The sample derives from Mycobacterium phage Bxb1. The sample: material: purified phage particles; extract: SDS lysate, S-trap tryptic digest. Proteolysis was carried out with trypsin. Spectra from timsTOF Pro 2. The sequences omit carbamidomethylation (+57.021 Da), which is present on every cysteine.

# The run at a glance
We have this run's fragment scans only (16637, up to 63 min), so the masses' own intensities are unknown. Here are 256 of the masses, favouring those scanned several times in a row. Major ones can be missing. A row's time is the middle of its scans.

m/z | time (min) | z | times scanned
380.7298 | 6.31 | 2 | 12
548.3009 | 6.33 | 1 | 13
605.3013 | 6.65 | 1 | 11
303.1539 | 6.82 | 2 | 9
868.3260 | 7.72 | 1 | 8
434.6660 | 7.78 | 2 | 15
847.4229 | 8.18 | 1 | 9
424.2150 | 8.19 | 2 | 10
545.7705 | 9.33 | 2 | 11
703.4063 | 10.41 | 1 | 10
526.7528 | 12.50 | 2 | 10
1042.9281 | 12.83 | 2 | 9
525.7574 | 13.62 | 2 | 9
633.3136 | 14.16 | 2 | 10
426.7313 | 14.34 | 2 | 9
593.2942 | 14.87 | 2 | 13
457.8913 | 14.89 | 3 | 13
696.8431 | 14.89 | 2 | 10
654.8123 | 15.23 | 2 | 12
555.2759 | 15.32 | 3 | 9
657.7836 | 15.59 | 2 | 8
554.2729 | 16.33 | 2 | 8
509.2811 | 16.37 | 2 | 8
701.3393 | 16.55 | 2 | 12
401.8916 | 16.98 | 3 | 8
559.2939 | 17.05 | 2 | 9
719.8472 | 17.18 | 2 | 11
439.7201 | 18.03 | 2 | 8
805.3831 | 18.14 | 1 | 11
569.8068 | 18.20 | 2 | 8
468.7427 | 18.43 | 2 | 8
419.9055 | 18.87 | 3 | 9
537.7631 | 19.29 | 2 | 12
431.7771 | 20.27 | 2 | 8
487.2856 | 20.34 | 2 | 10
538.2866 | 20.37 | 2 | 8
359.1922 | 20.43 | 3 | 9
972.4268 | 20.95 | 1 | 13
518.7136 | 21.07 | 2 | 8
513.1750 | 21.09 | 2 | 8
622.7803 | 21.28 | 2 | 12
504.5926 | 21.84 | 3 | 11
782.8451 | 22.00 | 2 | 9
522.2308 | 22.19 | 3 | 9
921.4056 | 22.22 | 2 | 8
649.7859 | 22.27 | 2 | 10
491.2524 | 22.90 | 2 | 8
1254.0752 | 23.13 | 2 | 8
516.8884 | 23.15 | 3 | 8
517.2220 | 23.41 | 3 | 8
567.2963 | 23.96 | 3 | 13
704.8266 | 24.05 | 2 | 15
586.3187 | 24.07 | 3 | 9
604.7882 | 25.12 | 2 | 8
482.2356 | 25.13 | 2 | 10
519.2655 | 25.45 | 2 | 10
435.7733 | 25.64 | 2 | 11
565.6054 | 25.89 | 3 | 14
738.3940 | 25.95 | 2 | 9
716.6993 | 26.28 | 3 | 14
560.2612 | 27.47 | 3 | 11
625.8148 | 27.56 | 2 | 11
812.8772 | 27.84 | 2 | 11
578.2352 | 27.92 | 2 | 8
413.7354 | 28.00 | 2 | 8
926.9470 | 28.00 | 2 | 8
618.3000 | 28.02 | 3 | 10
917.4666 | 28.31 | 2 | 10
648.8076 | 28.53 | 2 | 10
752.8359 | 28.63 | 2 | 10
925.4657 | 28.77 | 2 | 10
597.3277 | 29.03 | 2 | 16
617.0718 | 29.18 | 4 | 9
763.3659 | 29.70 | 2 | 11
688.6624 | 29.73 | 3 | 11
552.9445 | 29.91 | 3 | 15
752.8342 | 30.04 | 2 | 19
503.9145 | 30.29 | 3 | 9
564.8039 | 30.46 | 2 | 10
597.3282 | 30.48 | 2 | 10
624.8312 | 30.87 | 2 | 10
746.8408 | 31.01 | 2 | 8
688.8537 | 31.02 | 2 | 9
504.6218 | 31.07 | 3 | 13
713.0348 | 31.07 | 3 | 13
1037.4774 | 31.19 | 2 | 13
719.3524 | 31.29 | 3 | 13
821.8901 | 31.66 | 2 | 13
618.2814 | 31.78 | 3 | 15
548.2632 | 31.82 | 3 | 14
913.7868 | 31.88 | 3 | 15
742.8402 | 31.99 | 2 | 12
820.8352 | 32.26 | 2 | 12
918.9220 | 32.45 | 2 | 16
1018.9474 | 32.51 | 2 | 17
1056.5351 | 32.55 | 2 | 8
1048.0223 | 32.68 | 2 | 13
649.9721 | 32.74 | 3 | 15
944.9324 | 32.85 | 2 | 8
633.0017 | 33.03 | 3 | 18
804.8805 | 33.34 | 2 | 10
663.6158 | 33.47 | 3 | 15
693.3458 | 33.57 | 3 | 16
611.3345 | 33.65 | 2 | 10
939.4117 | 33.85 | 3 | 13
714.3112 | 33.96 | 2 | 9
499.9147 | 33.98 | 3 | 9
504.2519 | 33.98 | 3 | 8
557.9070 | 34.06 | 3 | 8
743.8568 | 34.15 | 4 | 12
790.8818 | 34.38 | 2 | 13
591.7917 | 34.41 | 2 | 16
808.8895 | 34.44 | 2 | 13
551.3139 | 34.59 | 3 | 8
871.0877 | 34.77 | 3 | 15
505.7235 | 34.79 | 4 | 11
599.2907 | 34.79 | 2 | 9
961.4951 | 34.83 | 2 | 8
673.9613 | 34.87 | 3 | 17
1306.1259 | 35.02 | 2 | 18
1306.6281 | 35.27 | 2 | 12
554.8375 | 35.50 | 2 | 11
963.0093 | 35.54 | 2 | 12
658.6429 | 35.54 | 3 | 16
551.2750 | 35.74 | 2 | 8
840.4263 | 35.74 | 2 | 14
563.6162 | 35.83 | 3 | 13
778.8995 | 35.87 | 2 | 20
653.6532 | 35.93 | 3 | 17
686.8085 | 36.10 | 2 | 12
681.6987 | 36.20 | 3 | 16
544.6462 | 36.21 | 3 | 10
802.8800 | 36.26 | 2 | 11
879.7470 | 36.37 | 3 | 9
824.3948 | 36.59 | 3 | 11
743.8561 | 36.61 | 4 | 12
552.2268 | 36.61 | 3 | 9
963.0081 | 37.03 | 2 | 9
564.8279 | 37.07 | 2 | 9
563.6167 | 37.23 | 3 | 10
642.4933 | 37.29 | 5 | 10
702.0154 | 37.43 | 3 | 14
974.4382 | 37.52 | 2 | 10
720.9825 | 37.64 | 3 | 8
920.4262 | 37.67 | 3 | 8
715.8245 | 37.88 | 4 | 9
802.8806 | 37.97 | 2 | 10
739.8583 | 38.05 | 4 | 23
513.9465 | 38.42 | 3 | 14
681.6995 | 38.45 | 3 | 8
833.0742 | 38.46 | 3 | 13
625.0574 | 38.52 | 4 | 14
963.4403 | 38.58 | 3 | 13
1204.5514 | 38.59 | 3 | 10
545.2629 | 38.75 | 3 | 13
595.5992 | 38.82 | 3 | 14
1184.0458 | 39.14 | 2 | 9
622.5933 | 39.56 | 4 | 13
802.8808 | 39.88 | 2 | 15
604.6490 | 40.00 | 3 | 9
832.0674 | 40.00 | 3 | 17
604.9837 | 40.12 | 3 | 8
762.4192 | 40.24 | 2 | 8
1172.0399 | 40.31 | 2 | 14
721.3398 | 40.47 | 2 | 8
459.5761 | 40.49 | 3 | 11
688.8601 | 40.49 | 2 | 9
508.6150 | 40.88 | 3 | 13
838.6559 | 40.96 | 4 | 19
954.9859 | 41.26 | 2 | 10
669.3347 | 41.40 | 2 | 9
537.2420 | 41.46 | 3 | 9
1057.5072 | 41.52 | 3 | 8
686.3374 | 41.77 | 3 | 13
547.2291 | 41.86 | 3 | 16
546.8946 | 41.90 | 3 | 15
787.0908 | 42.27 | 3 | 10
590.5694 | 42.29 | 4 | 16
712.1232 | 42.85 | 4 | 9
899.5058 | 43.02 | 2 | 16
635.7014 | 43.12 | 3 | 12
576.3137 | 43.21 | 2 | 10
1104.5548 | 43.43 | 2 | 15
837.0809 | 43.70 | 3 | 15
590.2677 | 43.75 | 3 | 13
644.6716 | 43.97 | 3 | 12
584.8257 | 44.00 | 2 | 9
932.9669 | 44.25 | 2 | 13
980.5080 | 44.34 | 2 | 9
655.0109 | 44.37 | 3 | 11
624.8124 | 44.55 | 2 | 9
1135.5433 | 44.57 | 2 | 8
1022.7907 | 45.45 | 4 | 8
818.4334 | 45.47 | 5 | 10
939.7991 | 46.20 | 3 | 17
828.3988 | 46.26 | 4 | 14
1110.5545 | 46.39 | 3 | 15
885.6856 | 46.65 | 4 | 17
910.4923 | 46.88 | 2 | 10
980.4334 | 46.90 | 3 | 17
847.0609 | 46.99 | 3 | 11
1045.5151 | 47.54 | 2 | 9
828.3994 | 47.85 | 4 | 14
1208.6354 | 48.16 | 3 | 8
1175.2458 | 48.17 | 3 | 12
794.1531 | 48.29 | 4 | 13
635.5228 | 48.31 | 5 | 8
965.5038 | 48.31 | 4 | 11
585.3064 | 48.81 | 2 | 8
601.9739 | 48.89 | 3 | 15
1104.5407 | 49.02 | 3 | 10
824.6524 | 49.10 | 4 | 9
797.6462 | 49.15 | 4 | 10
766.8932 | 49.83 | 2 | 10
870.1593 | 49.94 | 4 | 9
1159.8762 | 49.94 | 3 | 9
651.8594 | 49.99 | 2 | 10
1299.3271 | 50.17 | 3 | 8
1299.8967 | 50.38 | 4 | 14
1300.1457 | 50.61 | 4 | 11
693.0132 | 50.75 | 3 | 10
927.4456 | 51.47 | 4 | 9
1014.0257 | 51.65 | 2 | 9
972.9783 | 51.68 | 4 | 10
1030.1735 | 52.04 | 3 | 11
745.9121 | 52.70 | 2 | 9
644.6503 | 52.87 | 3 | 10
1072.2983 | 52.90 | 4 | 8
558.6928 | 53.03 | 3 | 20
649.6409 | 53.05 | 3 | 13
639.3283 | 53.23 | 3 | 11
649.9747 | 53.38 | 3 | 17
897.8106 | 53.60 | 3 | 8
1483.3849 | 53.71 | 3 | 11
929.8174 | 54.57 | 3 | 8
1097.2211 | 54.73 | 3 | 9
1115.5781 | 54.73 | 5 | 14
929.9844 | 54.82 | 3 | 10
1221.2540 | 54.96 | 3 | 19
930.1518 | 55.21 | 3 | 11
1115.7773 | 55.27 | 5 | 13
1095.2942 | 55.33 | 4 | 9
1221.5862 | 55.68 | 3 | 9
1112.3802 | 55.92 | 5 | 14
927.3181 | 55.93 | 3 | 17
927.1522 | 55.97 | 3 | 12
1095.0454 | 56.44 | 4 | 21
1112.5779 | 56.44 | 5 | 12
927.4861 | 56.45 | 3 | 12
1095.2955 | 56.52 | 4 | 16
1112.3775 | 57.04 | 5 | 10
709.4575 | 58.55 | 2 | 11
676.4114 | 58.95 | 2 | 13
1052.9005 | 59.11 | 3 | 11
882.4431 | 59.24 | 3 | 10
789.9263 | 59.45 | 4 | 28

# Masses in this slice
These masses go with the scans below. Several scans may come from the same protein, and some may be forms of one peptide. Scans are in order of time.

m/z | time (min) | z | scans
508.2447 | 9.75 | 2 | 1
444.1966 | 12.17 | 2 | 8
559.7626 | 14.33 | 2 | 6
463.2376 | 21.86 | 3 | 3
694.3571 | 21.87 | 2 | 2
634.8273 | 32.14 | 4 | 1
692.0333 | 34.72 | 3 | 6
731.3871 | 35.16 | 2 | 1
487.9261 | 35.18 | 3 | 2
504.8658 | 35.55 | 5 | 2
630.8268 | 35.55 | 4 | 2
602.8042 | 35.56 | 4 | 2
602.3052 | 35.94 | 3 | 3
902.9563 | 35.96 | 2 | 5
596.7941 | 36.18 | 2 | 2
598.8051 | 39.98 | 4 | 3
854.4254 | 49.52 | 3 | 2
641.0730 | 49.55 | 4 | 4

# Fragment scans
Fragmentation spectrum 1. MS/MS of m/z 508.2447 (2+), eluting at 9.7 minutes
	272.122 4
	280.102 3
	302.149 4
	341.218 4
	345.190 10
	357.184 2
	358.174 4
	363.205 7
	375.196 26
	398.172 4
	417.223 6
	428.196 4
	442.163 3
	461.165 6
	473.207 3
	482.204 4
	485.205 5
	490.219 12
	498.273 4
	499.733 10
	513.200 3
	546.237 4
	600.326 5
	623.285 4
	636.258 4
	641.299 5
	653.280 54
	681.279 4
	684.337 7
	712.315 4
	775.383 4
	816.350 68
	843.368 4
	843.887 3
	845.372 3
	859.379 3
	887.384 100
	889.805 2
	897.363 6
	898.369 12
Fragment ions: 375.20 [y3] | 490.22 [y4] | 653.28 [y5] | 816.35 [y6] | 887.38 [y7] | 363.21 [b3] | 641.30 [b5] | 712.32 [b6] | 357.18 [y3-H2O] | 358.17 [y3-NH3] | 473.21 [y4-NH3] | 636.26 [y5-NH3] | 345.19 [b3-H2O] | 623.29 [b5-H2O] | 499.73 [prec-NH3++]
Proposed sequence: KAYYDAER
Certainty: almost certain

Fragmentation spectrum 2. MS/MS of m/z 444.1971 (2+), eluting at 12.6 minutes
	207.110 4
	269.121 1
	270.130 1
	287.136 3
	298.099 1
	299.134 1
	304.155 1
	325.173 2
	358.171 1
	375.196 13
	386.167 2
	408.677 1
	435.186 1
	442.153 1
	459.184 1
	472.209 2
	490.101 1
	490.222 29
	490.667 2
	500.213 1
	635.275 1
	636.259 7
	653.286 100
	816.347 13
Against scan 1, this peptide measures about 128.10 Da lighter. The peaks in common include scan 1's y3, y4, y5 and y6.
Fragment ions: 375.20 [y3] | 490.22 [y4] | 653.29 [y5] | 816.35 [y6] | 408.68 [y6++] | 287.14 [y2-NH3] | 358.17 [y3-NH3] | 472.21 [y4-H2O] | 635.28 [y5-H2O] | 636.26 [y5-NH3] | 207.11 [a2] | 435.19 [prec-H2O++]
Proposed sequence: AYYDAER
Certainty: almost certain

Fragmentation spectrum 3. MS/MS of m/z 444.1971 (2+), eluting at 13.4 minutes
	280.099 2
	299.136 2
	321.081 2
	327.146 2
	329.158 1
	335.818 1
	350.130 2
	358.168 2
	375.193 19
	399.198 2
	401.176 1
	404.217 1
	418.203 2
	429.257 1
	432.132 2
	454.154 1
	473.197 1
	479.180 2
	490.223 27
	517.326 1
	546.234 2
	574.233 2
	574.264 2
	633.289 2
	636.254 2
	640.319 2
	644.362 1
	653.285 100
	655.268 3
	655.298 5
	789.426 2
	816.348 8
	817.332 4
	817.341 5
The same precursor as scan 2. Shared peaks include scan 2's y3, y4, y5 and y6.
Fragment ions: 375.19 [y3] | 490.22 [y4] | 653.29 [y5] | 327.15 [y5++] | 816.35 [y6] | 358.17 [y3-NH3] | 473.20 [y4-NH3] | 636.25 [y5-NH3] | 350.13 [int YDA]
Proposed sequence: AYYDAER
Certainty: almost certain

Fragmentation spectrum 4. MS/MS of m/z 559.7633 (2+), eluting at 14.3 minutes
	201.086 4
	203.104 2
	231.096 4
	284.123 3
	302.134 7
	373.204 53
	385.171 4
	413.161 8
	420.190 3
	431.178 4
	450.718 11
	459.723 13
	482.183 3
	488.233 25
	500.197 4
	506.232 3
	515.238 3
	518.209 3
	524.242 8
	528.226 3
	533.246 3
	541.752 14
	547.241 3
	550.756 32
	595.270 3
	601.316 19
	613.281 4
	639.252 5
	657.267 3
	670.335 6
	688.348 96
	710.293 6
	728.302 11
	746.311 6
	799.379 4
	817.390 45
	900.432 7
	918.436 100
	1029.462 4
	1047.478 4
Fragment ions: 373.20 [y3] | 488.23 [y4] | 601.32 [y5] | 688.35 [y6] | 817.39 [y7] | 918.44 [y8] | 459.72 [y8++] | 1047.48 [y9] | 524.24 [y9++] | 201.09 [b2] | 302.13 [b3] | 431.18 [b4] | 518.21 [b5] | 746.31 [b7] | 670.34 [y6-H2O] | 799.38 [y7-H2O] | 900.43 [y8-H2O] | 450.72 [y8-H2O++] | 1029.46 [y9-H2O] | 515.24 [y9-H2O++] | 284.12 [b3-H2O] | 413.16 [b4-H2O] | 500.20 [b5-H2O] | 613.28 [b6-H2O] | 728.30 [b7-H2O] | 550.76 [prec-H2O++] | 203.10 [int ET-CO] | 231.10 [int ET]
Proposed sequence: AETESIDPEK
Certainty: almost certain

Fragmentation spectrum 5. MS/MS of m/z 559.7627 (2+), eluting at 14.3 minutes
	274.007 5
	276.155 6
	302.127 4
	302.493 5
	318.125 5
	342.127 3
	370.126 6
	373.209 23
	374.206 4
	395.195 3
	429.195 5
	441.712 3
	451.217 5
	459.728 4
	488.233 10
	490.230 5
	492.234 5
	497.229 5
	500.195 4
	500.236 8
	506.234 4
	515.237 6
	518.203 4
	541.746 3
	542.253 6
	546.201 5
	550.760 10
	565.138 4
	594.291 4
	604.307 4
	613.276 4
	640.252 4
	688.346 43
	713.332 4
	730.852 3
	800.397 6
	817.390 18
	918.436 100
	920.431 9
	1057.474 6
Same precursor as scan 4 and at about the same time. The peaks in common include scan 4's b5, y3, y4, y6, y7, y8 and y8++.
Fragment ions: 276.16 [y2] | 373.21 [y3] | 488.23 [y4] | 688.35 [y6] | 817.39 [y7] | 918.44 [y8] | 459.73 [y8++] | 518.20 [b5] | 515.24 [y9-H2O++] | 500.20 [b5-H2O] | 613.28 [b6-H2O] | 550.76 [prec-H2O++] | 318.13 [int TES] | 342.13 [int DPE]
Proposed sequence: AETESIDPEK
Certainty: almost certain

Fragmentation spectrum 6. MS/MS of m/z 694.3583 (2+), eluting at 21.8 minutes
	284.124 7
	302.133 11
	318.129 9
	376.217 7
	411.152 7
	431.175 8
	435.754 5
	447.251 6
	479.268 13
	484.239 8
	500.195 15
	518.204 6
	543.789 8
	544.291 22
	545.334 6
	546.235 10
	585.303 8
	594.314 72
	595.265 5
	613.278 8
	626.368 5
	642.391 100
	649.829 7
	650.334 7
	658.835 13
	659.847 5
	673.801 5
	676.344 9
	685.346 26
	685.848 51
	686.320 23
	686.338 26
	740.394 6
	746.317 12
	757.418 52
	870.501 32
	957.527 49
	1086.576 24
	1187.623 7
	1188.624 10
Compared with scan 4, this peptide measures about 269.19 Da heavier. Shared peaks include scan 4's b3, b4, b5 and b7. Moved by the same mass: that scan's y3 to 642.39 (y5 here), y4 to 757.42 (y6 here), y5 to 870.50 (y7 here), y6 to 957.53 (y8 here), y7 to 1086.58 (y9 here).
Fragment ions: 545.33 [y4] | 642.39 [y5] | 757.42 [y6] | 870.50 [y7] | 435.75 [y7++] | 957.53 [y8] | 479.27 [y8++] | 1086.58 [y9] | 543.79 [y9++] | 1187.62 [y10] | 594.31 [y10++] | 658.84 [y11++] | 302.13 [b3] | 431.18 [b4] | 518.20 [b5] | 746.32 [b7] | 740.39 [y6-NH3] | 585.30 [y10-H2O++] | 649.83 [y11-H2O++] | 284.12 [b3-H2O] | 500.20 [b5-H2O] | 613.28 [b6-H2O] | 685.35 [prec-H2O++] | 685.85 [prec-NH3++] | 318.13 [int TES] | 650.33 [y11-H2O++ iso1]
Proposed sequence: AETESIDPEKLR
Certainty: almost certain

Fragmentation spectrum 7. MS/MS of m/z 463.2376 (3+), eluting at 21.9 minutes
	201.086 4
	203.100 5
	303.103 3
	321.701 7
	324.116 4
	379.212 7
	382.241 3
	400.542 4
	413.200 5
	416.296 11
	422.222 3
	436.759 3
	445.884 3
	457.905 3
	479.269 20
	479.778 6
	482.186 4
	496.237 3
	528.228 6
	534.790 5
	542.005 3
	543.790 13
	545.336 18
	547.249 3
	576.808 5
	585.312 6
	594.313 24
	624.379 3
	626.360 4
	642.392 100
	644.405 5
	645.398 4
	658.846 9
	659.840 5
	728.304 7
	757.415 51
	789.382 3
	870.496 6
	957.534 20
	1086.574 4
Same neutral mass as scan 6, at another charge and at about the same time. Shared peaks include scan 6's y5, y6, y7, y8, y8++, y9, y9++ and y10++.
Fragment ions: 416.30 [y3] | 545.34 [y4] | 642.39 [y5] | 321.70 [y5++] | 757.42 [y6] | 379.21 [y6++] | 870.50 [y7] | 957.53 [y8] | 479.27 [y8++] | 1086.57 [y9] | 543.79 [y9++] | 594.31 [y10++] | 201.09 [b2] | 624.38 [y5-H2O] | 534.79 [y9-H2O++] | 585.31 [y10-H2O++] | 728.30 [b7-H2O] | 413.20 [int SIDP]
Proposed sequence: AETESIDPEKLR
Certainty: almost certain

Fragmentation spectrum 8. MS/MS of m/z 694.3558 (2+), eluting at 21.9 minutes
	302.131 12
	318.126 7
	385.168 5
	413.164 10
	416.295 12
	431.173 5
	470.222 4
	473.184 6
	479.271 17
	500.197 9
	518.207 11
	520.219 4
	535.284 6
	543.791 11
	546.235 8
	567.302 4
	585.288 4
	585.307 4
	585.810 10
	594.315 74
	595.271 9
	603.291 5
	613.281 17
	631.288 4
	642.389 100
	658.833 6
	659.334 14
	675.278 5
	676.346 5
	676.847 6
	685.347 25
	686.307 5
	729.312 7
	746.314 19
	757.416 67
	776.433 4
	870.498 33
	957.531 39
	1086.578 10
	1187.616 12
The same precursor as scan 6 and at about the same time. The peaks in common include that scan's y7, y8, y8++, y9, y9++, y10, y10++ and y11++.
Fragment ions: 416.30 [y3] | 642.39 [y5] | 757.42 [y6] | 870.50 [y7] | 957.53 [y8] | 479.27 [y8++] | 1086.58 [y9] | 543.79 [y9++] | 1187.62 [y10] | 594.32 [y10++] | 658.83 [y11++] | 302.13 [b3] | 431.17 [b4] | 518.21 [b5] | 631.29 [b6] | 746.31 [b7] | 585.31 [y10-H2O++] | 413.16 [b4-H2O] | 500.20 [b5-H2O] | 613.28 [b6-H2O] | 603.29 [a6] | 685.35 [prec-H2O++] | 318.13 [int TES] | 470.22 [int DPEK]
Proposed sequence: AETESIDPEKLR
Certainty: almost certain

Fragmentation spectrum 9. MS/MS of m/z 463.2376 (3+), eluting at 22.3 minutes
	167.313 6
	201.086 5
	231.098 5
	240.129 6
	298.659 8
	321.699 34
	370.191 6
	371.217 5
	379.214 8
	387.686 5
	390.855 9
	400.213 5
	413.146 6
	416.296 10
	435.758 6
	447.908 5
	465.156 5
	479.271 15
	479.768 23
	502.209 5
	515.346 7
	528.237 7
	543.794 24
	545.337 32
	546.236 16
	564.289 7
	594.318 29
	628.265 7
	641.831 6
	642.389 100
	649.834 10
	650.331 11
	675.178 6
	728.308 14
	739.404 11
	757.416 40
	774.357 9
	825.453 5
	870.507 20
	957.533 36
Same precursor as scan 7 and at about the same time. Recurring here: scan 7's y5++, y6, y6++, y7, y8, y8++, y9++ and y10++.
Fragment ions: 416.30 [y3] | 545.34 [y4] | 642.39 [y5] | 321.70 [y5++] | 757.42 [y6] | 379.21 [y6++] | 870.51 [y7] | 435.76 [y7++] | 957.53 [y8] | 479.27 [y8++] | 543.79 [y9++] | 594.32 [y10++] | 201.09 [b2] | 739.40 [y6-H2O] | 649.83 [y11-H2O++] | 650.33 [y11-NH3++] | 728.31 [b7-H2O] | 231.10 [int ET]
Proposed sequence: AETESIDPEKLR
Certainty: almost certain

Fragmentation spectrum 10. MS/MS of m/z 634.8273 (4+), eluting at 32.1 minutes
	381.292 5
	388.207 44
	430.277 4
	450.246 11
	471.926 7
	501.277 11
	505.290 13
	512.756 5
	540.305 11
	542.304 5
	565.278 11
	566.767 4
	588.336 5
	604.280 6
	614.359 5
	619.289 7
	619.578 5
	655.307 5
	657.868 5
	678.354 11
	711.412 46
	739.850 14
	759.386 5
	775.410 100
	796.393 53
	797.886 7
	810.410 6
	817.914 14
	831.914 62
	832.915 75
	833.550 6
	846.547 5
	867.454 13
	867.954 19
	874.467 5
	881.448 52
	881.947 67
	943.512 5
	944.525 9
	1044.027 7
Fragment ions: 450.25 [y3] | 565.28 [y4] | 678.35 [y5] | 775.41 [y6] | 388.21 [y6++] | 874.47 [y7] | 619.29 [b10++] | 739.85 [b13++] | 796.39 [b14++] | 831.91 [b15++] | 881.45 [b16++] | 1044.03 [b19++] | 501.28 [y4-CH4SO] | 614.36 [y5-CH4SO] | 711.41 [y6-CH4SO] | 881.95 [b16++ iso1]
Proposed sequence: AYYDAERRPDAIGLAVPLDM(ox)RK
Certainty: highly likely

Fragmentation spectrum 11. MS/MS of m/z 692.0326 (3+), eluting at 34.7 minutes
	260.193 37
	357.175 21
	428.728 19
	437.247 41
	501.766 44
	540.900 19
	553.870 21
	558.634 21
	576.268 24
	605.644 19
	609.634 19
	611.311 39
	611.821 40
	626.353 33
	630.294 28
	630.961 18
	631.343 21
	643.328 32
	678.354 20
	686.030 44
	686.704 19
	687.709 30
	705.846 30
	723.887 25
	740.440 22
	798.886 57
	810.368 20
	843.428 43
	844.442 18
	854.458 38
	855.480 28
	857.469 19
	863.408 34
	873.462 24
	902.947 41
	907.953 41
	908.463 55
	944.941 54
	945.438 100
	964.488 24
Fragment ions: 260.19 [y2] | 631.34 [y5] | 873.46 [y7] | 437.25 [y7++] | 501.77 [y8++] | 902.95 [y15++] | 626.35 [b5] | 854.46 [b7] | 843.43 [b14++] | 907.95 [b15++] | 964.49 [b16++] | 855.48 [y7-H2O] | 428.73 [y7-NH3++] | 908.46 [b8-NH3] | 686.03 [prec-H2O+++] | 357.18 [int DQL]
Proposed sequence: LRDQLLDAFENKQNELK
Certainty: almost certain

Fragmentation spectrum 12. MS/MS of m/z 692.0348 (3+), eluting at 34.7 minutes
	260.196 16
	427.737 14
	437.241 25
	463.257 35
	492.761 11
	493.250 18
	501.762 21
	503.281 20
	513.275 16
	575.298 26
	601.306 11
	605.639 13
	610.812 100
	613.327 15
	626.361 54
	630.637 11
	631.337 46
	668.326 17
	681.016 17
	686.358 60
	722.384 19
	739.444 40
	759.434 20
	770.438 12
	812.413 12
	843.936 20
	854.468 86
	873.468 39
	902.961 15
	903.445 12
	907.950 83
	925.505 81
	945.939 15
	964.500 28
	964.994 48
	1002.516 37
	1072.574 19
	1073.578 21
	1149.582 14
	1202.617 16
The same precursor as scan 11 and at about the same time. The peaks in common include scan 11's b15++, b16++, y2, y5, y7, y7++, y8++ and y15++.
Fragment ions: 260.20 [y2] | 503.28 [y4] | 631.34 [y5] | 759.43 [y6] | 873.47 [y7] | 437.24 [y7++] | 1002.52 [y8] | 501.76 [y8++] | 1149.58 [y9] | 575.30 [y9++] | 610.81 [y10++] | 668.33 [y11++] | 902.96 [y15++] | 513.28 [b4] | 626.36 [b5] | 739.44 [b6] | 854.47 [b7] | 427.74 [b7++] | 925.51 [b8] | 463.26 [b8++] | 1072.57 [b9] | 601.31 [b10++] | 722.38 [b12++] | 907.95 [b15++] | 964.50 [b16++] | 613.33 [y5-H2O] | 492.76 [y8-H2O++] | 493.25 [y8-NH3++] | 1202.62 [y10-H2O] | 686.36 [prec-NH3+++] | 964.99 [b16++ iso1] | 1073.58 [b9 iso1]
Proposed sequence: LRDQLLDAFENKQNELK
Certainty: almost certain

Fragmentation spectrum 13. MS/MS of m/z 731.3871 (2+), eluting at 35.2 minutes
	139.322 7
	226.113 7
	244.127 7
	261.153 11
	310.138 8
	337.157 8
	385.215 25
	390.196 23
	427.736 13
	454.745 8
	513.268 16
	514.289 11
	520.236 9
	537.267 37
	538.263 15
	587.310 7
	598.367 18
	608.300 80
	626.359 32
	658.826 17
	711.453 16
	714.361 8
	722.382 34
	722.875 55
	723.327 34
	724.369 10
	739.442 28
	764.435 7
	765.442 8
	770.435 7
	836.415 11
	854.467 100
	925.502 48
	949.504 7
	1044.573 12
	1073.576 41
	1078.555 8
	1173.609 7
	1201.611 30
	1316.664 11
Against scan 11, this peptide measures about 612.32 Da lighter. Recurring here: that scan's b5 and b7. Moved by the same mass: that scan's y7 to 261.15 (y2 here).
Fragment ions: 261.15 [y2] | 390.20 [y3] | 537.27 [y4] | 608.30 [y5] | 723.33 [y6] | 836.42 [y7] | 949.50 [y8] | 385.22 [b3] | 513.27 [b4] | 626.36 [b5] | 739.44 [b6] | 854.47 [b7] | 427.74 [b7++] | 925.50 [b8] | 1201.61 [b10] | 244.13 [y2-NH3] | 520.24 [y4-NH3] | 454.75 [b8-NH3++] | 598.37 [a5] | 722.38 [prec-H2O++] | 722.88 [prec-NH3++]
Proposed sequence: LRDQLLDAFENK
Certainty: almost certain

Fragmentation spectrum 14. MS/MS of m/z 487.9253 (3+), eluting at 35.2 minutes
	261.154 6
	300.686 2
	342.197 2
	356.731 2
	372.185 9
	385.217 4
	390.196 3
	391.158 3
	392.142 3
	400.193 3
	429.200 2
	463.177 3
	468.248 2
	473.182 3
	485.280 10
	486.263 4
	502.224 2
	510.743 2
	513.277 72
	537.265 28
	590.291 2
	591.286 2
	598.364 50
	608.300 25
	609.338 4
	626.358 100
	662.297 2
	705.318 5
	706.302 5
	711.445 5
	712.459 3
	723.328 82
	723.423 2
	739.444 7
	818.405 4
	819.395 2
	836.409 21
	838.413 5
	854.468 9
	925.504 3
The same neutral mass as scan 13, in a different charge state and at about the same time. Shared peaks include scan 13's b7, b8, y2, y3, y4, y5, y6 and y7.
Fragment ions: 261.15 [y2] | 390.20 [y3] | 537.27 [y4] | 608.30 [y5] | 723.33 [y6] | 836.41 [y7] | 385.22 [b3] | 513.28 [b4] | 626.36 [b5] | 739.44 [b6] | 854.47 [b7] | 925.50 [b8] | 372.19 [y3-H2O] | 590.29 [y5-H2O] | 705.32 [y6-H2O] | 706.30 [y6-NH3] | 818.41 [y7-H2O] | 485.28 [a4] | 598.36 [a5] | 711.45 [a6] | 391.16 [int FEN] | 400.19 [int RDQ] | 463.18 [int DAFE]
Proposed sequence: LRDQLLDAFENK
Certainty: almost certain

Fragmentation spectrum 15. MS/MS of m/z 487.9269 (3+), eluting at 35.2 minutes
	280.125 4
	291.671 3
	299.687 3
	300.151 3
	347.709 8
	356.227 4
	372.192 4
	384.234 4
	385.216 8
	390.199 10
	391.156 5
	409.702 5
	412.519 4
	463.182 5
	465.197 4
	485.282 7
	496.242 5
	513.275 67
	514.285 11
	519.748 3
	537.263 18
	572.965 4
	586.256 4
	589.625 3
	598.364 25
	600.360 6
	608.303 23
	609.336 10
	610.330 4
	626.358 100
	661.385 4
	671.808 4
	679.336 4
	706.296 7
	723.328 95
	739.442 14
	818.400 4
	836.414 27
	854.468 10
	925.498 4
Same neutral mass as scan 13, at another charge and at about the same time. Shared peaks include that scan's b6, b7, b8, y3, y4, y5, y6 and y7.
Fragment ions: 390.20 [y3] | 537.26 [y4] | 608.30 [y5] | 723.33 [y6] | 836.41 [y7] | 385.22 [b3] | 513.28 [b4] | 626.36 [b5] | 739.44 [b6] | 854.47 [b7] | 925.50 [b8] | 372.19 [y3-H2O] | 706.30 [y6-NH3] | 818.40 [y7-H2O] | 409.70 [y7-H2O++] | 496.24 [b4-NH3] | 609.34 [b5-NH3] | 485.28 [a4] | 598.36 [a5] | 463.18 [int DAFE]
Proposed sequence: LRDQLLDAFENK
Certainty: almost certain

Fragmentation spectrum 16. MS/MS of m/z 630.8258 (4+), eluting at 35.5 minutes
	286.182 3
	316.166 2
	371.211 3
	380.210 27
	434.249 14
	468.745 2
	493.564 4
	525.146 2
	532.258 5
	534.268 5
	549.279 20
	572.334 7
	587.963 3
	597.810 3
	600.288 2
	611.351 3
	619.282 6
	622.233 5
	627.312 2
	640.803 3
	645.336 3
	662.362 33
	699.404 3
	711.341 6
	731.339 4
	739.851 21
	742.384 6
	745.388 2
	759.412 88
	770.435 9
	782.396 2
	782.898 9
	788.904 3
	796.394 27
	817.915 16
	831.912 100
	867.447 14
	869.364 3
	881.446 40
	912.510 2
Relative to scan 10, this peptide measures about 16.01 Da lighter. The peaks in common include scan 10's b10++, b13++, b14++, b15++ and b16++. Shifted by that mass, divided by the ion's charge: that scan's y3 to 434.25, y4 to 549.28, y5 to 662.36, y6 to 759.41, y6++ to 380.21.
Fragment ions: 434.25 [y3] | 549.28 [y4] | 662.36 [y5] | 759.41 [y6] | 380.21 [y6++] | 869.36 [b7] | 619.28 [b10++] | 711.34 [b12++] | 739.85 [b13++] | 493.56 [b13+++] | 796.39 [b14++] | 831.91 [b15++] | 881.45 [b16++] | 587.96 [b16+++] | 286.18 [y2-NH3] | 532.26 [y4-NH3] | 645.34 [y5-NH3] | 742.38 [y6-NH3] | 371.21 [y6-H2O++] | 731.34 [b13-NH3++]
Proposed sequence: AYYDAERRPDAIGLAVPLDMRK
Certainty: highly likely

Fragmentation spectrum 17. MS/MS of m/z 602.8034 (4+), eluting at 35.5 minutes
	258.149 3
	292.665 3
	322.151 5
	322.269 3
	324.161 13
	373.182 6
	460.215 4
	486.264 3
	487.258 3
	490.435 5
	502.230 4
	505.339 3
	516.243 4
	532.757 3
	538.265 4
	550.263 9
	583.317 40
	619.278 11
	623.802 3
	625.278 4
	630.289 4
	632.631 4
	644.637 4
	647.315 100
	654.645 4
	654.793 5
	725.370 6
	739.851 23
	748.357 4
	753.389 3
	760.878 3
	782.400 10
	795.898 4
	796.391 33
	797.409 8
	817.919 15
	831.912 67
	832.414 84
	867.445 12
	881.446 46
Against scan 10, this peptide measures about 128.10 Da lighter. Recurring here: scan 10's b10++, b13++, b14++, b15++ and b16++. Moved by the same mass, divided by the ion's charge: that scan's y3 to 322.15 (y2 here), y5 to 550.26 (y4 here), y6 to 647.32 (y5 here), y6++ to 324.16 (y5++ here).
Fragment ions: 322.15 [y2] | 550.26 [y4] | 647.32 [y5] | 324.16 [y5++] | 725.37 [y19+++] | 619.28 [b10++] | 654.79 [b11++] | 739.85 [b13++] | 796.39 [b14++] | 831.91 [b15++] | 881.45 [b16++] | 373.18 [y3-CH4SO] | 486.26 [y4-CH4SO] | 583.32 [y5-CH4SO] | 630.29 [y5-NH3] | 832.41 [b15++ iso1]
Proposed sequence: AYYDAERRPDAIGLAVPLDM(ox)R
Certainty: highly likely

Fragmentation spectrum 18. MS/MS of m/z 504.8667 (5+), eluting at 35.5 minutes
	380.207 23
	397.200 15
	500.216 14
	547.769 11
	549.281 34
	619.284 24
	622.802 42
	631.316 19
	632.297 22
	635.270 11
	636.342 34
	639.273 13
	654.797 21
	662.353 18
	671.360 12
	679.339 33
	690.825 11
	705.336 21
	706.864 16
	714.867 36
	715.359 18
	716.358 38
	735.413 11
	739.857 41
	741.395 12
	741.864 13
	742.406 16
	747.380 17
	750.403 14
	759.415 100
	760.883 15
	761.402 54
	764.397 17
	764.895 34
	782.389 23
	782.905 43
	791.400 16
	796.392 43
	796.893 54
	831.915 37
Same neutral mass as scan 16, at another charge and at about the same time. The peaks in common include scan 16's b10++, b13++, b14++, b15++, y4, y5, y6 and y6++.
Fragment ions: 549.28 [y4] | 662.35 [y5] | 759.42 [y6] | 380.21 [y6++] | 619.28 [b10++] | 654.80 [b11++] | 739.86 [b13++] | 796.39 [b14++] | 831.92 [b15++] | 741.40 [y6-H2O] | 742.41 [y6-NH3] | 796.89 [b14++ iso1]
Proposed sequence: AYYDAERRPDAIGLAVPLDMRK
Certainty: highly likely

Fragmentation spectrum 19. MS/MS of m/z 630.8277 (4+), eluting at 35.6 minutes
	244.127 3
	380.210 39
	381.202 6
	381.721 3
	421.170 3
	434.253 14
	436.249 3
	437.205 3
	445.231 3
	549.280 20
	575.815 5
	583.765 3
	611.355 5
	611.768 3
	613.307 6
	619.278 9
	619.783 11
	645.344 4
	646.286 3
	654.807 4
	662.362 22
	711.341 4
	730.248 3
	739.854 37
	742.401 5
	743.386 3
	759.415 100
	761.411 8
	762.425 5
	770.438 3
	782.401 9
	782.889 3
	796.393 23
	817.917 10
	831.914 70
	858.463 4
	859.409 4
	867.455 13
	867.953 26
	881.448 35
Same precursor as scan 16 and at about the same time. Recurring here: scan 16's b14++, b15++, b16++, y3, y4, y5, y6 and y6++.
Fragment ions: 434.25 [y3] | 549.28 [y4] | 662.36 [y5] | 759.42 [y6] | 380.21 [y6++] | 619.28 [b10++] | 654.81 [b11++] | 711.34 [b12++] | 739.85 [b13++] | 796.39 [b14++] | 831.91 [b15++] | 881.45 [b16++] | 645.34 [y5-NH3] | 646.29 [b11-NH3++] | 613.31 [int PLDMR] | 619.78 [b10++ iso1]
Proposed sequence: AYYDAERRPDAIGLAVPLDMRK
Certainty: highly likely

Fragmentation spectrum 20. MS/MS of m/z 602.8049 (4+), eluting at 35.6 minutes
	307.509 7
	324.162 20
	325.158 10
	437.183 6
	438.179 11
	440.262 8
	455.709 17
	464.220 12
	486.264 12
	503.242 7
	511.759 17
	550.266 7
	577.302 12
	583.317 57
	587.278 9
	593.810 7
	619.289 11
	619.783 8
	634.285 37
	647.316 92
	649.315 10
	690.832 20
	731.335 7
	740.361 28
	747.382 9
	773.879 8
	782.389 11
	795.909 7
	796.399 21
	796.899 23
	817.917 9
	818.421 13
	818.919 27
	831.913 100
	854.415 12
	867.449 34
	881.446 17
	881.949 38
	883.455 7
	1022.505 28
The same precursor as scan 17 and at about the same time. Shared peaks include that scan's b10++, b14++, b15++, b16++, y4, y5 and y5++.
Fragment ions: 437.18 [y3] | 550.27 [y4] | 647.32 [y5] | 324.16 [y5++] | 619.29 [b10++] | 796.40 [b14++] | 831.91 [b15++] | 881.45 [b16++] | 486.26 [y4-CH4SO] | 583.32 [y5-CH4SO] | 731.34 [b13-NH3++] | 796.90 [b14++ iso1]
Proposed sequence: AYYDAERRPDAIGLAVPLDM(ox)R
Certainty: highly likely

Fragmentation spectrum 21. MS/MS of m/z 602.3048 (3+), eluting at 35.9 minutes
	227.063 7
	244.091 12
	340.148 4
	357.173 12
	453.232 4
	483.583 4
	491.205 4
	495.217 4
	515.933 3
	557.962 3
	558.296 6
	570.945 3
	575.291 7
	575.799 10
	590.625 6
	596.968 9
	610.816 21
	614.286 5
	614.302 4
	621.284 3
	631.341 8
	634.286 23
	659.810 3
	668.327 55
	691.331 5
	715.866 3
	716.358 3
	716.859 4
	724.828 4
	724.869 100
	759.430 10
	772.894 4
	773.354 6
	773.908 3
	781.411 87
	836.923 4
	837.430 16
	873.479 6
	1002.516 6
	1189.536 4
Against scan 11, the neutral mass is about 269.18 Da lighter. Shared peaks include that scan's y5 and y7. Moved by the same mass, divided by the ion's charge: that scan's b5 to 357.17 (b3 here), b15++ to 773.35 (b13++ here).
Fragment ions: 631.34 [y5] | 759.43 [y6] | 873.48 [y7] | 1002.52 [y8] | 575.29 [y9++] | 610.82 [y10++] | 668.33 [y11++] | 724.87 [y12++] | 483.58 [y12+++] | 781.41 [y13++] | 244.09 [b2] | 357.17 [b3] | 773.35 [b13++] | 614.30 [y5-NH3] | 659.81 [y11-NH3++] | 715.87 [y12-H2O++] | 716.36 [y12-NH3++] | 772.89 [y13-NH3++] | 836.92 [y14-NH3++] | 227.06 [b2-NH3] | 340.15 [b3-NH3] | 453.23 [b4-NH3] | 716.86 [y12-NH3++ iso1]
Proposed sequence: DQLLDAFENKQNELK
Certainty: almost certain

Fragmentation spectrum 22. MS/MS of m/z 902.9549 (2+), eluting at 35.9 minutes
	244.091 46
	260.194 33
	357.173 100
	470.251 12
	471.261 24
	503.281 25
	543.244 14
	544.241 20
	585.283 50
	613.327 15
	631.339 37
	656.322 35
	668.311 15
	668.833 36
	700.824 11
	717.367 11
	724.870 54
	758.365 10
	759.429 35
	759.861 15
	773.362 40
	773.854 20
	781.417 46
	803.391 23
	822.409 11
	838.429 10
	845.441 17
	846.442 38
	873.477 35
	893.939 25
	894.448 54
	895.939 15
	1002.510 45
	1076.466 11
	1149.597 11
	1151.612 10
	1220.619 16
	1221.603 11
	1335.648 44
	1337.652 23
Same neutral mass as scan 21, in a different charge state and at about the same time. The peaks in common include scan 21's b3, b13++, y5, y6, y7, y8, y12++ and y13++.
Fragment ions: 260.19 [y2] | 503.28 [y4] | 631.34 [y5] | 759.43 [y6] | 873.48 [y7] | 1002.51 [y8] | 1149.60 [y9] | 1220.62 [y10] | 1335.65 [y11] | 724.87 [y12++] | 781.42 [y13++] | 845.44 [y14++] | 244.09 [b2] | 357.17 [b3] | 585.28 [b5] | 656.32 [b6] | 803.39 [b7] | 773.36 [b13++] | 613.33 [y5-H2O] | 893.94 [prec-H2O++] | 894.45 [prec-NH3++]
Proposed sequence: DQLLDAFENKQNELK
Certainty: almost certain

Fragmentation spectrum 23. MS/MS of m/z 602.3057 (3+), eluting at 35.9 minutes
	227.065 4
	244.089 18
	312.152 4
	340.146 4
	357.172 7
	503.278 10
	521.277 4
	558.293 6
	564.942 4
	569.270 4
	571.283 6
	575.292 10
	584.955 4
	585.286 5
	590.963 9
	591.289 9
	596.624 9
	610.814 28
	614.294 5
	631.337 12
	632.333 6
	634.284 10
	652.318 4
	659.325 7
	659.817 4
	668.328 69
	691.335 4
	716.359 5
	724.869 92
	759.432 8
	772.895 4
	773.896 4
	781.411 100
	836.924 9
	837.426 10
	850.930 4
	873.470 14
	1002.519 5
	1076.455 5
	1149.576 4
Same neutral mass as scan 22, in a different charge state and at about the same time. Shared peaks include that scan's y4, y5, y6, y7, y8, y9, y12++ and y13++.
Fragment ions: 503.28 [y4] | 631.34 [y5] | 759.43 [y6] | 873.47 [y7] | 1002.52 [y8] | 1149.58 [y9] | 575.29 [y9++] | 610.81 [y10++] | 668.33 [y11++] | 724.87 [y12++] | 781.41 [y13++] | 521.28 [y13+++] | 244.09 [b2] | 357.17 [b3] | 585.29 [b5] | 659.33 [y11-H2O++] | 659.82 [y11-NH3++] | 716.36 [y12-NH3++] | 772.90 [y13-NH3++] | 836.92 [y14-NH3++] | 227.07 [b2-NH3] | 340.15 [b3-NH3] | 596.62 [prec-NH3+++] | 837.43 [y14-NH3++ iso1]
Proposed sequence: DQLLDAFENKQNELK
Certainty: almost certain

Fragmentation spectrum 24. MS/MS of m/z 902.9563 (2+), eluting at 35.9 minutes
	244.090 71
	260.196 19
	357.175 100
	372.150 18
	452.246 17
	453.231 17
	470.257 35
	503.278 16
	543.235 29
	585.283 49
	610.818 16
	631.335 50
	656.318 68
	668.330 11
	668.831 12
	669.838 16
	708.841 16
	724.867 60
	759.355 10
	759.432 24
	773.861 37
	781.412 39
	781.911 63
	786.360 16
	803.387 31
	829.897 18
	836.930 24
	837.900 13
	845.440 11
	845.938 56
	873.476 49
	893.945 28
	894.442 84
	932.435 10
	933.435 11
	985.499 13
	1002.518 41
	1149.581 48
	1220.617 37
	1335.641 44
The same neutral mass as scan 23, in a different charge state and at about the same time. Recurring here: that scan's y6, y7, y8, y9, y10++, y11++, y12++ and y13++.
Fragment ions: 260.20 [y2] | 503.28 [y4] | 631.34 [y5] | 759.43 [y6] | 873.48 [y7] | 1002.52 [y8] | 1149.58 [y9] | 1220.62 [y10] | 610.82 [y10++] | 1335.64 [y11] | 668.33 [y11++] | 724.87 [y12++] | 781.41 [y13++] | 845.44 [y14++] | 244.09 [b2] | 357.18 [b3] | 470.26 [b4] | 585.28 [b5] | 656.32 [b6] | 803.39 [b7] | 932.44 [b8] | 708.84 [b12++] | 829.90 [b14++] | 985.50 [y8-NH3] | 836.93 [y14-NH3++] | 452.25 [b4-H2O] | 453.23 [b4-NH3] | 786.36 [b7-NH3] | 893.95 [prec-H2O++] | 894.44 [prec-NH3++] | 372.15 [int QNE] | 668.83 [y11++ iso1] | 781.91 [y13++ iso1] | 933.44 [b8 iso1]
Proposed sequence: DQLLDAFENKQNELK
Certainty: almost certain

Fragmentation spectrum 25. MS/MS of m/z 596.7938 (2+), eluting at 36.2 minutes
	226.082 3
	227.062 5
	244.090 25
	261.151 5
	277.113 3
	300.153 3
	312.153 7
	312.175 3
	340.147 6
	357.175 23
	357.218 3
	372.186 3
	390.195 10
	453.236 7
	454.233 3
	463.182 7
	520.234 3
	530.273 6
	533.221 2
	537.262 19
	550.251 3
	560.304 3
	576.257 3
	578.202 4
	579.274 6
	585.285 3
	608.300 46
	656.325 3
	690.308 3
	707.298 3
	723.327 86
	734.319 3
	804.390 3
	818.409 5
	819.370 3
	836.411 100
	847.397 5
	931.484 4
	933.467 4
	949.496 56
Relative to scan 14, this peptide measures about 269.18 Da lighter. The peaks in common include scan 14's y2, y3, y4, y5, y6 and y7. Moved by the same mass: that scan's b4 to 244.09 (b2 here), b5 to 357.18 (b3 here), b7 to 585.29 (b5 here), b8 to 656.33 (b6 here).
Fragment ions: 261.15 [y2] | 390.20 [y3] | 537.26 [y4] | 608.30 [y5] | 723.33 [y6] | 836.41 [y7] | 949.50 [y8] | 244.09 [b2] | 357.18 [b3] | 585.29 [b5] | 656.33 [b6] | 372.19 [y3-H2O] | 520.23 [y4-NH3] | 818.41 [y7-H2O] | 931.48 [y8-H2O] | 530.27 [y9-H2O++] | 226.08 [b2-H2O] | 227.06 [b2-NH3] | 340.15 [b3-NH3] | 453.24 [b4-NH3] | 300.15 [int LDA] | 463.18 [int DAFE]
Proposed sequence: DQLLDAFENK
Certainty: almost certain

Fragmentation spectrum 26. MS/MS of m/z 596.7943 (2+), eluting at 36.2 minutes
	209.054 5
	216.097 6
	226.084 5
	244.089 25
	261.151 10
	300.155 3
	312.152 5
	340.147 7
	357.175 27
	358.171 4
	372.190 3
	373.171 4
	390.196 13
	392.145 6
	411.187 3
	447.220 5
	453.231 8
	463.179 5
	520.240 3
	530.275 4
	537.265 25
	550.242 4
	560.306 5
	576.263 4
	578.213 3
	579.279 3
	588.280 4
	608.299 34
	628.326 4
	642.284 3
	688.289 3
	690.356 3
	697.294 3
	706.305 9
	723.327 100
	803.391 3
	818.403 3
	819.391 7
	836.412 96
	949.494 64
The same precursor as scan 25 and at about the same time. The peaks in common include that scan's b3, y2, y3, y4, y5, y6, y7 and y8.
Fragment ions: 261.15 [y2] | 390.20 [y3] | 537.27 [y4] | 608.30 [y5] | 723.33 [y6] | 836.41 [y7] | 949.49 [y8] | 244.09 [b2] | 357.18 [b3] | 803.39 [b7] | 372.19 [y3-H2O] | 373.17 [y3-NH3] | 520.24 [y4-NH3] | 706.31 [y6-NH3] | 818.40 [y7-H2O] | 819.39 [y7-NH3] | 530.28 [y9-H2O++] | 226.08 [b2-H2O] | 340.15 [b3-NH3] | 453.23 [b4-NH3] | 216.10 [a2] | 588.28 [prec-NH3++] | 300.16 [int LDA] | 447.22 [int LDAF] | 463.18 [int DAFE]
Proposed sequence: DQLLDAFENK
Certainty: almost certain

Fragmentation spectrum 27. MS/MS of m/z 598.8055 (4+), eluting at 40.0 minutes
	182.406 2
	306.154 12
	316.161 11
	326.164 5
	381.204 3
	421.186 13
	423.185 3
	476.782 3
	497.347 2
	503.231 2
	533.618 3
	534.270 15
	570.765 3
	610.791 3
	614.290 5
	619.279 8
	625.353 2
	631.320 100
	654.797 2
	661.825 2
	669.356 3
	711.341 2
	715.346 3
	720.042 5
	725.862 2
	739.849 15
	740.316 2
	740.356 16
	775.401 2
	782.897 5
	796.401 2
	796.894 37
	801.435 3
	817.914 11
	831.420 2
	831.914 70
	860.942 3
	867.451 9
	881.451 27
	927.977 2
Compared with scan 17, this peptide measures about 15.99 Da lighter. The peaks in common include that scan's b10++, b11++, b13++, b14++, b15++ and b16++. Moved by the same mass, divided by the ion's charge: scan 17's y2 to 306.15, y4 to 534.27, y5 to 631.32, y5++ to 316.16, y19+++ to 720.04.
Fragment ions: 306.15 [y2] | 421.19 [y3] | 534.27 [y4] | 631.32 [y5] | 316.16 [y5++] | 801.44 [y7] | 720.04 [y19+++] | 619.28 [b10++] | 654.80 [b11++] | 711.34 [b12++] | 739.85 [b13++] | 796.40 [b14++] | 831.91 [b15++] | 881.45 [b16++] | 614.29 [y5-NH3] | 740.36 [b13++ iso1]
Proposed sequence: AYYDAERRPDAIGLAVPLDMR
Certainty: almost certain

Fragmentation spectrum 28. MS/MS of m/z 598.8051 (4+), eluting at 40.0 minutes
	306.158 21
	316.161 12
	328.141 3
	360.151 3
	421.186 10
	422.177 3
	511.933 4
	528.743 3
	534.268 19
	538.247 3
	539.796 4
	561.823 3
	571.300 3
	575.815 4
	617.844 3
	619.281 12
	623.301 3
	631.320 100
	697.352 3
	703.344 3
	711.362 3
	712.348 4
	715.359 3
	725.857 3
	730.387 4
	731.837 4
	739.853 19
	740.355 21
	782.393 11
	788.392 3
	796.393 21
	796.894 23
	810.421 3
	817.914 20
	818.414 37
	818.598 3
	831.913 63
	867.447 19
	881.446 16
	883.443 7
The same precursor as scan 27 and at about the same time. The peaks in common include scan 27's b14++, b15++, b16++, y2, y3, y4, y5 and y5++.
Fragment ions: 306.16 [y2] | 421.19 [y3] | 534.27 [y4] | 631.32 [y5] | 316.16 [y5++] | 730.39 [y6] | 619.28 [b10++] | 739.85 [b13++] | 796.39 [b14++] | 831.91 [b15++] | 881.45 [b16++] | 740.36 [b13++ iso1] | 796.89 [b14++ iso1]
Proposed sequence: AYYDAERRPDAIGLAVPLDMR
Certainty: highly likely

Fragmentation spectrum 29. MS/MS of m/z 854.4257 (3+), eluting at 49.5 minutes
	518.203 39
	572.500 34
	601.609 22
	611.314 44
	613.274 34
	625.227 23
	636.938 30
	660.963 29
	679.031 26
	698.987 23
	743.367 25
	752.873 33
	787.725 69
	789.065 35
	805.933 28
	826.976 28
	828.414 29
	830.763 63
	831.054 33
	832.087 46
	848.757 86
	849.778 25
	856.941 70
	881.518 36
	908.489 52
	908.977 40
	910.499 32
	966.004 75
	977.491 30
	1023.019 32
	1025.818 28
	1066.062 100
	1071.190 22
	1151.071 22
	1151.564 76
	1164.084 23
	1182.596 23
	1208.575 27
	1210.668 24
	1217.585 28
Relative to scan 7, the neutral mass is about 1173.56 Da heavier. Shifted by that mass, divided by the ion's charge: that scan's y5++ to 908.49 (y15++ here), y6++ to 966.00 (y16++ here), y8++ to 1066.06 (y18++ here).
Fragment ions: 908.49 [y15++] | 966.00 [y16++] | 1066.06 [y18++] | 977.49 [b17++] | 1151.07 [b20++] | 848.76 [prec-NH3+++]
Proposed sequence: AETESIDPEKLRDQLLDAFENK
Certainty: highly likely

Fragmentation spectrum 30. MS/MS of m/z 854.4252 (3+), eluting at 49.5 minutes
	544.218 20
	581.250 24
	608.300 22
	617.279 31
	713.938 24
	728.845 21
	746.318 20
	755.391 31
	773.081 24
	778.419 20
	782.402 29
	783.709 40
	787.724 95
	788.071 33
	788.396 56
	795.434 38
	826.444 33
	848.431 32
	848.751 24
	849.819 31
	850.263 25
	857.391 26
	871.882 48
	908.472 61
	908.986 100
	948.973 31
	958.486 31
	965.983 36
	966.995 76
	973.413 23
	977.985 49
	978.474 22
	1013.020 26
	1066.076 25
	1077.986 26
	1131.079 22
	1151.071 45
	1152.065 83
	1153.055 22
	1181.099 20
Same precursor as scan 29 and at about the same time. The peaks in common include that scan's b20++, y15++, y16++ and y18++.
Fragment ions: 608.30 [y5] | 795.43 [y13++] | 908.47 [y15++] | 965.98 [y16++] | 1066.08 [y18++] | 1181.10 [y20++] | 746.32 [b7] | 1013.02 [b18++] | 1151.07 [b20++] | 848.43 [prec-H2O+++] | 848.75 [prec-NH3+++]
Proposed sequence: AETESIDPEKLRDQLLDAFENK
Certainty: highly likely

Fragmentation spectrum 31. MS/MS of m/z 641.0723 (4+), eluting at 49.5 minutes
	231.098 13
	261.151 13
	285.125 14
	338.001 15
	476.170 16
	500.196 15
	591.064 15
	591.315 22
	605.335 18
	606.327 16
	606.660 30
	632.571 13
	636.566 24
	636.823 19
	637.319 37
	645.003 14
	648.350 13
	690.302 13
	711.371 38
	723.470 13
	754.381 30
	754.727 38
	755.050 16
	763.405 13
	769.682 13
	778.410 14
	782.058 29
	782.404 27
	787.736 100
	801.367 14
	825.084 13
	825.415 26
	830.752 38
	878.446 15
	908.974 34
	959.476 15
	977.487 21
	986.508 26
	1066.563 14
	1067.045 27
Fragment ions: 261.15 [y2] | 787.74 [y20+++] | 830.75 [y21+++] | 977.49 [b17++] | 500.20 [b5-H2O] | 636.57 [prec-H2O++++] | 636.82 [prec-NH3++++]
Proposed sequence: AETESIDPEKLRDQLLDAFENK
Certainty: about even

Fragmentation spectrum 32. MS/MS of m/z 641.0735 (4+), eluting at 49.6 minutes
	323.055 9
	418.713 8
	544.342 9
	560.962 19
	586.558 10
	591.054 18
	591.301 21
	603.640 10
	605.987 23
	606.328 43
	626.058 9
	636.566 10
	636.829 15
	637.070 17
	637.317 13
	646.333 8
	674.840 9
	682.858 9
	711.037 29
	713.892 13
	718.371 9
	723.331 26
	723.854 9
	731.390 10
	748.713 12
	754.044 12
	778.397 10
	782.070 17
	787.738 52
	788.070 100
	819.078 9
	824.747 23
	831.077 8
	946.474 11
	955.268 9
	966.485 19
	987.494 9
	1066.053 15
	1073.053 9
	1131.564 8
Fragment ions: 723.33 [y6] | 418.71 [y7++] | 674.84 [y11++] | 731.39 [y12++] | 605.99 [y15+++] | 1066.05 [y18++] | 711.04 [y18+++] | 754.04 [y19+++] | 787.74 [y20+++] | 591.05 [y20++++] | 636.57 [prec-H2O++++] | 636.83 [prec-NH3++++] | 591.30 [y20++++ iso1] | 788.07 [y20+++ iso1]
Proposed sequence: AETESIDPEKLRDQLLDAFENK
Certainty: highly likely

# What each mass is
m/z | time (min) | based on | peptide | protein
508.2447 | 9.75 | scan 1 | KAYYDAER | Portal protein (Q9B0B0)
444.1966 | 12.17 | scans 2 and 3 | AYYDAER | Portal protein (Q9B0B0)
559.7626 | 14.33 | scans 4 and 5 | AETESIDPEK | Portal protein (Q9B0B0)
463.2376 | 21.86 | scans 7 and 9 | AETESIDPEKLR | Portal protein (Q9B0B0)
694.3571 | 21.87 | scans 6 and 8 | AETESIDPEKLR | Portal protein (Q9B0B0)
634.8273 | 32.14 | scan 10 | AYYDAERRPDAIGLAVPLDM(ox)RK | Portal protein (Q9B0B0)
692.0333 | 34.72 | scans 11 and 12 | LRDQLLDAFENKQNELK | Portal protein (Q9B0B0)
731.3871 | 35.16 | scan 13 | LRDQLLDAFENK | Portal protein (Q9B0B0)
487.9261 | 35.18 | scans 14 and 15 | LRDQLLDAFENK | Portal protein (Q9B0B0)
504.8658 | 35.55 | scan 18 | AYYDAERRPDAIGLAVPLDMRK | Portal protein (Q9B0B0)
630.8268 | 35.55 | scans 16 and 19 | AYYDAERRPDAIGLAVPLDMRK | Portal protein (Q9B0B0)
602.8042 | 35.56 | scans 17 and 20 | AYYDAERRPDAIGLAVPLDM(ox)R | Portal protein (Q9B0B0)
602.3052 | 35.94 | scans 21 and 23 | DQLLDAFENKQNELK | Portal protein (Q9B0B0)
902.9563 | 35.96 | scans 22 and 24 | DQLLDAFENKQNELK | Portal protein (Q9B0B0)
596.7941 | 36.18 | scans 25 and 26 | DQLLDAFENK | Portal protein (Q9B0B0)
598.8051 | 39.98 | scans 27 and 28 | AYYDAERRPDAIGLAVPLDMR | Portal protein (Q9B0B0)
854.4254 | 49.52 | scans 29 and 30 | AETESIDPEKLRDQLLDAFENK | Portal protein (Q9B0B0)
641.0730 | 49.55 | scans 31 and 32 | AETESIDPEKLRDQLLDAFENK | Portal protein (Q9B0B0)

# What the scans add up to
- Scans 1, 2, 3, 4, 5, 6, 7, 8, 9, 10, 11, 12, 13, 14, 15, 16, 17, 18, 19, 20, 21, 22, 23, 24, 25, 26, 27, 28, 29, 30 and 32: 11 peptides of Portal protein (11, Q9B0B0). These scans cover residues 2-28 and 31-53 of its 488 residues. Scan 31 may belong here too.